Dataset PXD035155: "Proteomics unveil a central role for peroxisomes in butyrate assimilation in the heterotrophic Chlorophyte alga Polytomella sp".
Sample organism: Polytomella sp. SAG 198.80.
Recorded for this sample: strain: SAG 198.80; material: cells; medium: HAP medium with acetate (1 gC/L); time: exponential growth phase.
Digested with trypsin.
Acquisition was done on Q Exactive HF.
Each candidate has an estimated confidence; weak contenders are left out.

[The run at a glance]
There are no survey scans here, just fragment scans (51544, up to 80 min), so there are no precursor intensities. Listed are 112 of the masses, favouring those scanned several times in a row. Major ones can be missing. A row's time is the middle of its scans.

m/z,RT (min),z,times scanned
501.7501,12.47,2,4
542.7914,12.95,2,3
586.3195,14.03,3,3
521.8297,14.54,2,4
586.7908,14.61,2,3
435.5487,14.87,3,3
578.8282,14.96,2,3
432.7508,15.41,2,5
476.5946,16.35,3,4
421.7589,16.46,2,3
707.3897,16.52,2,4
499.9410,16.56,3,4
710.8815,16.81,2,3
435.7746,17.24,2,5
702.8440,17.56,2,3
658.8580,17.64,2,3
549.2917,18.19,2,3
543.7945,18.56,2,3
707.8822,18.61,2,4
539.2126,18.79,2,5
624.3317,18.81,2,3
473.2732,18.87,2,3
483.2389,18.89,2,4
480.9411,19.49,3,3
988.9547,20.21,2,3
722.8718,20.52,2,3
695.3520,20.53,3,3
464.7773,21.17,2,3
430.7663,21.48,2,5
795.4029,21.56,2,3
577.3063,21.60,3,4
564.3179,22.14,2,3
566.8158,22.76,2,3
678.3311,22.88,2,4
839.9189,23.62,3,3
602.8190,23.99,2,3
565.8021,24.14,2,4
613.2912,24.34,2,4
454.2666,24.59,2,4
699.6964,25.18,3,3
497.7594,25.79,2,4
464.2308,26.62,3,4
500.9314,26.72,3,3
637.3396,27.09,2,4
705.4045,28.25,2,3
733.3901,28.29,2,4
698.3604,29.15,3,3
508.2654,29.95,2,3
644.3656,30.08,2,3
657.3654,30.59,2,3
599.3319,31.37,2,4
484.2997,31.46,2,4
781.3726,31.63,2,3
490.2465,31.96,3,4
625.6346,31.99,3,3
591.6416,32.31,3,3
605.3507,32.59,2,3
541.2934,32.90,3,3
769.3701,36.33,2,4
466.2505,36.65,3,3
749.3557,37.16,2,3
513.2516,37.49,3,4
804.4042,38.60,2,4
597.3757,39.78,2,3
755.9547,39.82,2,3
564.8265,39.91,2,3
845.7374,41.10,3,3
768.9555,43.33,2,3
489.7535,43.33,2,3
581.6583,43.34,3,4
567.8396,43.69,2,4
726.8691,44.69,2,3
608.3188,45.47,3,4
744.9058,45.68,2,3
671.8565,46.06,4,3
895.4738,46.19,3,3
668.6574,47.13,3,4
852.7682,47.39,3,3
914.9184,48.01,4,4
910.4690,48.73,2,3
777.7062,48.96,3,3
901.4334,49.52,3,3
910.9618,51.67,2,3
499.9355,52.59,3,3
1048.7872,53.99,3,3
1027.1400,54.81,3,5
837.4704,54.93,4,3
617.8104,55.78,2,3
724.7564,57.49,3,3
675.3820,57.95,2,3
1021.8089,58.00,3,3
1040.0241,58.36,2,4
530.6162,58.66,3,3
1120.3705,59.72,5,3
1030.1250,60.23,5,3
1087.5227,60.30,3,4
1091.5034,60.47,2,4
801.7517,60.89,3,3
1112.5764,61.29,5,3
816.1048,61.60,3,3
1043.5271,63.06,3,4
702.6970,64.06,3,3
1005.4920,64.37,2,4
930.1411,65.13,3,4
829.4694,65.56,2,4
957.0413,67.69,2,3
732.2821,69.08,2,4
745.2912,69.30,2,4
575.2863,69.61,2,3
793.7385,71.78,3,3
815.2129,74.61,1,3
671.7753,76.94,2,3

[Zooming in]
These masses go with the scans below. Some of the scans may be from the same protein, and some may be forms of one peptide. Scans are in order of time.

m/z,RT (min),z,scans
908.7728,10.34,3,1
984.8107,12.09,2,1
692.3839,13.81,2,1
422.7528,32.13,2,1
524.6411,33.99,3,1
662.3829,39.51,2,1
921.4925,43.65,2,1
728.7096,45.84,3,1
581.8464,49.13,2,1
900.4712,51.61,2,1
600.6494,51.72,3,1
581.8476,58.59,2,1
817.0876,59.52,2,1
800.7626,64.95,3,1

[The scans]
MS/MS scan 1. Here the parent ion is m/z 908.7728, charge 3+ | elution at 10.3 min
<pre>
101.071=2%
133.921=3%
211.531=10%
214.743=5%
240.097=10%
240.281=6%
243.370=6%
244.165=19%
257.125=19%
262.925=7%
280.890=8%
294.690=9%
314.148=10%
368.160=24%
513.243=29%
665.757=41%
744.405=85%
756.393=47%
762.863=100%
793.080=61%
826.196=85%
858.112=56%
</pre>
Match: NAQQASQQQSASQQQQQVQQQQPK (0.60)
From: Uncharacterized protein (PPAR00522_LOCUS6737, A0A7S0UVJ7, Polytomella parva), if the peptide is right
Fragment ions: imm Q 101.071 | y2+ 244.165 | b3+ 314.148 | b5+ 513.243 | y6+ 756.393

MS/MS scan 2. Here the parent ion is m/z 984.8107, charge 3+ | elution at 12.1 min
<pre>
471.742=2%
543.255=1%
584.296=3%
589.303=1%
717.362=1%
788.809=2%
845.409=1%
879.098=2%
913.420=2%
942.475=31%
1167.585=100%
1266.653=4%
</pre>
Match: NATQQTQNNNTNLNQVPQPQQTNAQR as its M+2 isotope (0.60); NATQQTQNNNTN[+0.9840]LNQVPQPQQTNAQR as its M+1 isotope (0.05); NATQQTQNNN[+0.9840]TNLNQVPQPQQTNAQR as its M+1 isotope (0.05); NATQQTQN[+0.9840]NNTNLNQVPQPQQTNAQR as its M+1 isotope (0.05)
From: Uncharacterized protein (PPAR00522_LOCUS6737, A0A7S0UVJ7, Polytomella parva), if the peptide is right
Fragment ions, taking the likeliest candidate: y8++ 471.742 | b5+ 543.255 | y10++ 584.296 | y5+ 589.303 | y6+ 717.362 | y8+ 942.475 | y10+ 1167.585 | y11+ 1266.653

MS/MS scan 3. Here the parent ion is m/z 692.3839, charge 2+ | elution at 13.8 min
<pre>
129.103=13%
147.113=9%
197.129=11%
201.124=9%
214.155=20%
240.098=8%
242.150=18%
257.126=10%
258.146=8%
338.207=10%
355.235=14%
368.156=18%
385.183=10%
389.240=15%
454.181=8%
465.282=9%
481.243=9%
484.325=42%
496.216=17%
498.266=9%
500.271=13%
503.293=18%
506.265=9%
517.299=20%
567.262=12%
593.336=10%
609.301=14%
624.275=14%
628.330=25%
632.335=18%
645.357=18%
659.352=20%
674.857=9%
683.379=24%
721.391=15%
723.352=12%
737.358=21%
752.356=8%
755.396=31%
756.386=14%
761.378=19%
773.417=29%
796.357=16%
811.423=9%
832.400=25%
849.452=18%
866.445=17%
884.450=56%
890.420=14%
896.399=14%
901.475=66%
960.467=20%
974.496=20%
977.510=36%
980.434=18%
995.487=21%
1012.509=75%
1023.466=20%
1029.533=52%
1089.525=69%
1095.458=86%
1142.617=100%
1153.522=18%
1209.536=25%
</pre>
Match: QLLQQQQQLEK (0.99)
From: Uncharacterized protein (PPAR00522_LOCUS6737, A0A7S0UVJ7, Polytomella parva)
Fragment ions: y1-H2O+ 129.103 | y1+ 147.113 | a2+ 214.155 | b2+ 242.150 | int QQ 257.126 | y2-H2O+ 258.146 | b3-NH3+ 338.207 | b3+ 355.235 | int QQQ 385.183 | y3+ 389.240 | b4-H2O+ 465.282 | int LQQQ 498.266 | y4-NH3+ 500.271 | y8-H2O++ 506.265 | y4+ 517.299 | b5-H2O+ 593.336 | y5-NH3+ 628.330 | y5+ 645.357 | prec-H2O++ 683.379 | y6-NH3+ 756.386 | y6+ 773.417 | b7-H2O+ 849.452 | y7-NH3+ 884.450 | y7+ 901.475 | b8-H2O+ 977.510 | y8-NH3+ 1012.509 | y8+ 1029.533 | y9+ 1142.617
Further peaks fit a co-eluting peptide: EVEGAGDGVLC[+57.0215]M[+15.9949]K/2 at m/z 690.81, with y3+ 454.181 | y4+ 567.262 | y6+ 723.352 | y10+ 1023.466

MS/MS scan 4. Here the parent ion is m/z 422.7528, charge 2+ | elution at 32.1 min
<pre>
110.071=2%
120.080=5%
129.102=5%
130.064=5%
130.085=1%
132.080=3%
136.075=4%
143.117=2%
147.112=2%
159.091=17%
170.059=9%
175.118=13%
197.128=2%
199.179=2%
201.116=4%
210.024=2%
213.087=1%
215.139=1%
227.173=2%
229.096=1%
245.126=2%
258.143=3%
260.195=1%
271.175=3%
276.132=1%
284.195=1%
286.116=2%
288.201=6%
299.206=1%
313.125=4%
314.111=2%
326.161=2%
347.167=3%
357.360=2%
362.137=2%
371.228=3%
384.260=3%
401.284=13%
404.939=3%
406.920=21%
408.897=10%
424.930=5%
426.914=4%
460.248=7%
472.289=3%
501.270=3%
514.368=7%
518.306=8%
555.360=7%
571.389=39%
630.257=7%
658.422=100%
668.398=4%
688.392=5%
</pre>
Match: WSGILLR (0.99)
From: HVA22-like protein (PPAR00522_LOCUS9697, A0A7S0UZ58, Polytomella parva)
Fragment ions: imm W 159.091 | y1+ 175.118 | int IL-CO 199.179 | int IL 227.173 | int SGI 258.143 | y2-NH3+ 271.175 | int GIL 284.195 | y2+ 288.201 | b3-H2O+ 313.125 | int SGIL 371.228 | y3-NH3+ 384.260 | y3+ 401.284 | y4+ 514.368 | y5+ 571.389 | y6+ 658.422

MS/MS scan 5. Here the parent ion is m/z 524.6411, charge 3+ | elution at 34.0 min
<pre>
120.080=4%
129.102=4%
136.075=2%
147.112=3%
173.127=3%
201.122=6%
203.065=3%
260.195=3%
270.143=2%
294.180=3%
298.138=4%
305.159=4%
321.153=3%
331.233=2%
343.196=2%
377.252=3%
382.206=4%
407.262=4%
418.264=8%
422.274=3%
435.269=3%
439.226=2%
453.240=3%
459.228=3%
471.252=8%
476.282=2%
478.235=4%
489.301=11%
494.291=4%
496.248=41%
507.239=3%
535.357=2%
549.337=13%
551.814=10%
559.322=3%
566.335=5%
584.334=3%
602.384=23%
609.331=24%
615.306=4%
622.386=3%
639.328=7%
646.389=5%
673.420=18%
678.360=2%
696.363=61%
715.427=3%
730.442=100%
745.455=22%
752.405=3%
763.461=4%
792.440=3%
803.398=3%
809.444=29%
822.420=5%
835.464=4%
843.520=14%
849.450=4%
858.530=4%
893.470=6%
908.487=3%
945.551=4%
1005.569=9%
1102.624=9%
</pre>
Match: EVIKPPVLSLGTYR (0.99)
From: S5 DRBM domain-containing protein (PPAR00522_LOCUS2145, A0A7S0YAF8, Polytomella parva)
Fragment ions: imm Y 136.075 | a2+ 201.122 | int PPV 294.180 | y2-NH3+ 321.153 | int PPVL 407.262 | int KPPV 422.274 | y3+ 439.226 | y4-H2O+ 478.235 | y9-H2O++ 494.291 | y4+ 496.248 | b5-H2O+ 549.337 | y10++ 551.814 | y5+ 609.331 | b6-H2O+ 646.389 | y6-H2O+ 678.360 | y6+ 696.363 | b7-H2O+ 745.455 | b7+ 763.461 | y7+ 809.444 | b8-H2O+ 858.530 | y9+ 1005.569 | y10+ 1102.624

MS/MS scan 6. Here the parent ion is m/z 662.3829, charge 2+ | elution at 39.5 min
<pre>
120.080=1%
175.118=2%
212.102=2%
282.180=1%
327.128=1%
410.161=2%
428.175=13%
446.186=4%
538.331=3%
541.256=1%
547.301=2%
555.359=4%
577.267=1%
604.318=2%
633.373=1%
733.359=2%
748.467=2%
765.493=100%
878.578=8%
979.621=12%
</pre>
Match: DTQTIPIPLAVR (0.90)
From: S5 DRBM domain-containing protein (PPAR00522_LOCUS2145, A0A7S0YAF8, Polytomella parva)
Fragment ions: y1+ 175.118 | int PLA 282.180 | b3-H2O+ 327.128 | b4-H2O+ 428.175 | b4+ 446.186 | y5-NH3+ 538.331 | b5-H2O+ 541.256 | y5+ 555.359 | y7-NH3+ 748.467 | y7+ 765.493 | y8+ 878.578 | y9+ 979.621

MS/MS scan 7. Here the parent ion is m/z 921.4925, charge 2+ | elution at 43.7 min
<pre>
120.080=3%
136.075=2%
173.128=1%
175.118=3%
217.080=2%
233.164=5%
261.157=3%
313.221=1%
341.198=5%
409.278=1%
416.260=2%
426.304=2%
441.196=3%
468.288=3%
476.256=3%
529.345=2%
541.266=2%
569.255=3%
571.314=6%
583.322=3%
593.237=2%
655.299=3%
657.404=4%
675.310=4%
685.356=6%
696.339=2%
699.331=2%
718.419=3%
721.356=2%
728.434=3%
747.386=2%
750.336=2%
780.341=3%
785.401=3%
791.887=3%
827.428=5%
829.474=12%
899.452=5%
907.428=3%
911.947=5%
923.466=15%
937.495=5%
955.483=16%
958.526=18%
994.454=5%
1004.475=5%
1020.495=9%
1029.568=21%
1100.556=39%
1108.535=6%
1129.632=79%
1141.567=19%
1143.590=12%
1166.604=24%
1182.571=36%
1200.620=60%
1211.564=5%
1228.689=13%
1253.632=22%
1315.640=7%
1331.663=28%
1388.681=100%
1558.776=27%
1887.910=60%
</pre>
Match: GLLGLGMGNAETAQLAVAR (0.99)
From: S5 DRBM domain-containing protein (PPAR00522_LOCUS2145, A0A7S0YAF8, Polytomella parva)
Fragment ions: y1+ 175.118 | y4+ 416.260 | y5+ 529.345 | y6+ 657.404 | y7+ 728.434 | y17-H2O++ 827.428 | y8+ 829.474 | y9+ 958.526 | y10+ 1029.568 | y11+ 1143.590 | y12+ 1200.620 | y13+ 1331.663 | y14+ 1388.681 | y16+ 1558.776

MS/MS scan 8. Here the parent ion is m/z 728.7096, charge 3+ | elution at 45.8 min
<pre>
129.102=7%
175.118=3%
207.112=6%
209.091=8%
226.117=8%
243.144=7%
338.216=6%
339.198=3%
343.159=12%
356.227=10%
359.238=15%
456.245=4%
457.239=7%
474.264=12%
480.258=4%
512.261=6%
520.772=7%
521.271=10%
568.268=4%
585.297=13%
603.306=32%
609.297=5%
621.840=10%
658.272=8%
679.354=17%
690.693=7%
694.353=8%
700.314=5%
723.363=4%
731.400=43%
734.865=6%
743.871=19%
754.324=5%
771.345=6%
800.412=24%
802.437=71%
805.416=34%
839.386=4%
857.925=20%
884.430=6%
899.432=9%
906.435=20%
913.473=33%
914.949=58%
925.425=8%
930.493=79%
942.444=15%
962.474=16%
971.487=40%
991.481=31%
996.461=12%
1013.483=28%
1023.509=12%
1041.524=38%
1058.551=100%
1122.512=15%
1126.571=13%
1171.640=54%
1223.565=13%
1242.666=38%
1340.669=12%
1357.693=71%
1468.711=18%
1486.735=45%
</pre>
Match: NKLNDLEDALQQAKEDLAR (0.99)
From: Keratin, type II cytoskeletal 1 (KRT1, P04264, Homo sapiens) (or a close relative), a common contaminant
Fragment ions: y1+ 175.118 | b2-NH3+ 226.117 | b2+ 243.144 | b3-H2O+ 338.216 | b3-NH3+ 339.198 | int LND 343.159 | b3+ 356.227 | y3+ 359.238 | int LNDL 456.245 | y4-NH3+ 457.239 | y4+ 474.264 | y9-H2O++ 520.772 | y9-NH3++ 521.271 | b5-NH3+ 568.268 | b5+ 585.297 | y5+ 603.306 | y11++ 621.840 | y12++ 679.354 | y18+++ 690.693 | y6+ 731.400 | y13-H2O++ 734.865 | y13++ 743.871 | y14++ 800.412 | y7+ 802.437 | y15++ 857.925 | y16-NH3++ 906.435 | y8-NH3+ 913.473 | y16++ 914.949 | b8-NH3+ 925.425 | y8+ 930.493 | b8+ 942.444 | y17-H2O++ 962.474 | y17++ 971.487 | b9-NH3+ 996.461 | b9+ 1013.483 | y9-NH3+ 1041.524 | y9+ 1058.551 | b10+ 1126.571 | y10+ 1171.640 | y11+ 1242.666 | y12-NH3+ 1340.669 | y12+ 1357.693 | y13-H2O+ 1468.711 | y13+ 1486.735

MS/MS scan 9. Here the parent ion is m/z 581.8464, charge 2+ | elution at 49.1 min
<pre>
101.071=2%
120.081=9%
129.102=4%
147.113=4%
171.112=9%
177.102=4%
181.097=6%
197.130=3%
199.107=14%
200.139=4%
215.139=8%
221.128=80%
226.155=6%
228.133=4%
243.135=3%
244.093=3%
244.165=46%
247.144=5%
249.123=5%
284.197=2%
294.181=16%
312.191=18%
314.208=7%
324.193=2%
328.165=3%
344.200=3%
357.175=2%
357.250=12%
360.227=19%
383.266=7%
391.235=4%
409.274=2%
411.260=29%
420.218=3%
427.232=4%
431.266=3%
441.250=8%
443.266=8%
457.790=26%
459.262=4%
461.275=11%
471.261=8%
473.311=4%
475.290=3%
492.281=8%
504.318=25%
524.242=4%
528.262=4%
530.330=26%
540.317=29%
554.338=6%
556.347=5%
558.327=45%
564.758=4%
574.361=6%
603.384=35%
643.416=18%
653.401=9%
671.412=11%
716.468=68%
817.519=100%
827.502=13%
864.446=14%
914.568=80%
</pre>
Match: VGLFLLFEPK (0.30)
From: HVA22-like protein (PPAR00522_LOCUS9697, A0A7S0UZ58, Polytomella parva), if the peptide is right
Fragment ions: imm F 120.081 | a2+ 129.102 | y1+ 147.113 | y2-H2O+ 226.155 | y2+ 244.165 | b5+ 530.330 | b6+ 643.416

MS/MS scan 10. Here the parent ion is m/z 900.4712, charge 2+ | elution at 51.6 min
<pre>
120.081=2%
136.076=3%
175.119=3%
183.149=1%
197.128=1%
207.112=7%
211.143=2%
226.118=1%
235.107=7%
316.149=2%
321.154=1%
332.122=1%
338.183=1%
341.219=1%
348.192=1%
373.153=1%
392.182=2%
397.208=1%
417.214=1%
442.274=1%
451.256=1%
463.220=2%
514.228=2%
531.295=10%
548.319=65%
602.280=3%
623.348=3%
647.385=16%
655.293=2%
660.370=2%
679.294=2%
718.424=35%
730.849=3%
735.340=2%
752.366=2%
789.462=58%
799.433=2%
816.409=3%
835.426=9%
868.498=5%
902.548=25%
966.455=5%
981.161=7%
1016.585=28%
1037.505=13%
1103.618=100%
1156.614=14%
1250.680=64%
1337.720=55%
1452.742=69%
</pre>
Match: AYLDSFSNLAAVPLYR (0.99)
From: S5 DRBM domain-containing protein (PPAR00522_LOCUS2145, A0A7S0YAF8, Polytomella parva)
Fragment ions: imm F 120.081 | imm Y 136.076 | y1+ 175.119 | int PL-CO 183.149 | int VP 197.128 | a2+ 207.112 | int PL 211.143 | b2+ 235.107 | int LDS 316.149 | y2-NH3+ 321.154 | y2+ 338.183 | b3+ 348.192 | int YLD 392.182 | b4+ 463.220 | y4-NH3+ 531.295 | y4+ 548.319 | y5+ 647.385 | y6+ 718.424 | y7+ 789.462 | y8+ 902.548 | y9+ 1016.585 | y10+ 1103.618 | y11+ 1250.680 | y12+ 1337.720 | y13+ 1452.742

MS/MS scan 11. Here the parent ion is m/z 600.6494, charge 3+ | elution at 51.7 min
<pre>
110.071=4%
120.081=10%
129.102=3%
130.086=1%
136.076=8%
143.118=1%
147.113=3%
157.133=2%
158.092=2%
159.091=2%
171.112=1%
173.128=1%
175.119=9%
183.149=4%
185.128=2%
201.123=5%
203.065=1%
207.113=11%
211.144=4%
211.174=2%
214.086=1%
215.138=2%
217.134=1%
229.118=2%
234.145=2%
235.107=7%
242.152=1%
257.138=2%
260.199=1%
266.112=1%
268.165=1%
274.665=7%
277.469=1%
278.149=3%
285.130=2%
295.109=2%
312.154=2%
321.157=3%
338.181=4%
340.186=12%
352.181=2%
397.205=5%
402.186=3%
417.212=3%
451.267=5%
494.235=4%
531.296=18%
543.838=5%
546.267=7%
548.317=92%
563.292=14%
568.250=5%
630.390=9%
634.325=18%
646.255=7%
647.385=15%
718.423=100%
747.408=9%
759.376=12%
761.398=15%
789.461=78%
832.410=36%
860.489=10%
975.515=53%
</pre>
The same neutral mass as scan 10, in a different charge state and at about the same time. The peaks in common include that scan's b2+, y1+, y2+, y4+, y5+, y6+ and y7+.
Match: AYLDSFSNLAAVPLYR (0.99)
From: S5 DRBM domain-containing protein (PPAR00522_LOCUS2145, A0A7S0YAF8, Polytomella parva)
Fragment ions: imm F 120.081 | imm Y 136.076 | int AV-CO 143.118 | int LA-CO 157.133 | y1-NH3+ 158.092 | int AV 171.112 | y1+ 175.119 | int PL-CO 183.149 | int LA 185.128 | int LD-CO 201.123 | int DS 203.065 | a2+ 207.113 | int PL 211.144 | int LD 229.118 | b2+ 235.107 | int AAV 242.152 | int AVP 268.165 | y4++ 274.665 | y2-NH3+ 321.157 | y2+ 338.181 | y3+ 451.267 | y4-NH3+ 531.296 | y4+ 548.317 | y5+ 647.385 | y6+ 718.423 | y7+ 789.461

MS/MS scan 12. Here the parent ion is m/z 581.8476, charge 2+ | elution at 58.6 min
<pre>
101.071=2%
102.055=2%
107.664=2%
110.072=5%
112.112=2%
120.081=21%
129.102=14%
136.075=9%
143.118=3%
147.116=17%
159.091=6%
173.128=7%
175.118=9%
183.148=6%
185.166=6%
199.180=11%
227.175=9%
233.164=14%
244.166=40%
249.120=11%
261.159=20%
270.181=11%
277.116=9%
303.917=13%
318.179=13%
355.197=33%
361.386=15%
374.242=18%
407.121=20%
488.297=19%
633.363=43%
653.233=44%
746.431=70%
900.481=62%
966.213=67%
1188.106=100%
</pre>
Match: VGLFLLFEPK (0.60)
From: HVA22-like protein (PPAR00522_LOCUS9697, A0A7S0UZ58, Polytomella parva), if the peptide is right
Fragment ions: imm E 102.055 | imm F 120.081 | a2+ 129.102 | y1+ 147.116 | y2+ 244.166 | b3+ 270.181 | int GLF 318.179 | y3-H2O+ 355.197 | int LFL 374.242 | y5+ 633.363 | y6+ 746.431

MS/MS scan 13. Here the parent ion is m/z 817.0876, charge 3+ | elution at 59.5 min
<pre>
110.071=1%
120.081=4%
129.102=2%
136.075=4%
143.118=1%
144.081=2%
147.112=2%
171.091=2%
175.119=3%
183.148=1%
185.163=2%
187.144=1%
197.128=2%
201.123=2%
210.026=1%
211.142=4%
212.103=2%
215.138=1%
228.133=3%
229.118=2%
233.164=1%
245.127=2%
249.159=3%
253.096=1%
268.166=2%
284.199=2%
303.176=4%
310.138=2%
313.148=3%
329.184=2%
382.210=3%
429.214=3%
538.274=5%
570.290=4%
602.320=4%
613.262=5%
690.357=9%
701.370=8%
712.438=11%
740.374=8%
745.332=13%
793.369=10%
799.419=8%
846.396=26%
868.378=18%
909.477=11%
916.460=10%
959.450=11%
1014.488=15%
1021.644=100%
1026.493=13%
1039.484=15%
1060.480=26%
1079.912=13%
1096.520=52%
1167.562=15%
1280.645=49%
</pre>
Match: GTATLDGAAIAGAVLAHLTGGGGGGGGGGR (0.90)
From: DNA mismatch repair proteins mutS family domain-containing protein (PPAR00522_LOCUS19065, A0A7S0VJ98, Polytomella parva)
Fragment ions: imm H 110.071 | y1+ 175.119 | b3-H2O+ 212.103 | int GAV 228.133 | b4-H2O+ 313.148 | y17++ 690.357 | y11+ 745.332 | y13+ 959.450 | y14+ 1096.520 | y15+ 1167.562 | y16+ 1280.645

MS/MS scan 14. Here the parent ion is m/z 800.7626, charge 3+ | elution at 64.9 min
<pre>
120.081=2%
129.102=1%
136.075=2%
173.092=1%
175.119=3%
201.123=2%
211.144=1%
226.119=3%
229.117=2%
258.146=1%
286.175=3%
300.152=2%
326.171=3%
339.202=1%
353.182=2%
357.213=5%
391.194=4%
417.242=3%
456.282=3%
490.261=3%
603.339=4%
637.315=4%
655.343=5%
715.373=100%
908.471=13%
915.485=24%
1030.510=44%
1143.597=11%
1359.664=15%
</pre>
Match: TALAVFPDLLSEIDSIPQVSER (0.99)
From: Damage-control phosphatase ARMT1-like metal-binding domain-containing protein (PPAR00522_LOCUS3941, A0A7S0UNI5, Polytomella parva)
Fragment ions: imm F 120.081 | b2+ 173.092 | y1+ 175.119 | int LS 201.123 | int IP 211.144 | int PQ 226.119 | int DL 229.117 | b3+ 286.175 | int PDL 326.171 | b4-H2O+ 339.202 | b4+ 357.213 | y3+ 391.194 | b5+ 456.282 | y4+ 490.261 | y6+ 715.373 | y8+ 915.485 | y9+ 1030.510 | y10+ 1143.597 | y12+ 1359.664

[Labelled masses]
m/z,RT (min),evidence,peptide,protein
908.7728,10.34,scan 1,NAQQASQQQSASQQQQQVQQQQPK (uncertain),"Uncharacterized protein (A0A7S0UVJ7), if the peptide is right"
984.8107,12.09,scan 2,NATQQTQNNNTNLNQVPQPQQTNAQR as its M+2 isotope (uncertain),"Uncharacterized protein (A0A7S0UVJ7), if the peptide is right"
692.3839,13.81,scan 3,QLLQQQQQLEK,Uncharacterized protein (A0A7S0UVJ7)
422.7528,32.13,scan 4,WSGILLR,HVA22-like protein (A0A7S0UZ58)
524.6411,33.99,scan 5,EVIKPPVLSLGTYR,S5 DRBM domain-containing protein (A0A7S0YAF8)
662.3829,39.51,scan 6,DTQTIPIPLAVR,S5 DRBM domain-containing protein (A0A7S0YAF8)
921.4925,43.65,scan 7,GLLGLGMGNAETAQLAVAR,S5 DRBM domain-containing protein (A0A7S0YAF8)
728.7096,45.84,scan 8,NKLNDLEDALQQAKEDLAR,"KRT1 of Homo sapiens (or a close relative), a contaminant"
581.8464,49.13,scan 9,VGLFLLFEPK (only a guess),"HVA22-like protein (A0A7S0UZ58), if the peptide is right"
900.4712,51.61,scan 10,AYLDSFSNLAAVPLYR,S5 DRBM domain-containing protein (A0A7S0YAF8)
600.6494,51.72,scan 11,AYLDSFSNLAAVPLYR,S5 DRBM domain-containing protein (A0A7S0YAF8)
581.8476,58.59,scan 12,VGLFLLFEPK (uncertain),"HVA22-like protein (A0A7S0UZ58), if the peptide is right"
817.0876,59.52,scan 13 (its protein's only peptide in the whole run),GTATLDGAAIAGAVLAHLTGGGGGGGGGGR,DNA mismatch repair proteins mutS family domain-containing protein (A0A7S0VJ98) (rests on one peptide)
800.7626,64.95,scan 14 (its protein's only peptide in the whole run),TALAVFPDLLSEIDSIPQVSER,Damage-control phosphatase ARMT1-like metal-binding domain-containing protein (A0A7S0UNI5) (rests on one peptide)

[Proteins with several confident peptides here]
- Scans 5, 6, 7, 10 and 11: 4 peptides of S5 DRBM domain-containing protein (PPAR00522_LOCUS2145, A0A7S0YAF8, Polytomella parva). These scans cover residues 161-172, 213-247 and 334-347 of its 361 residues.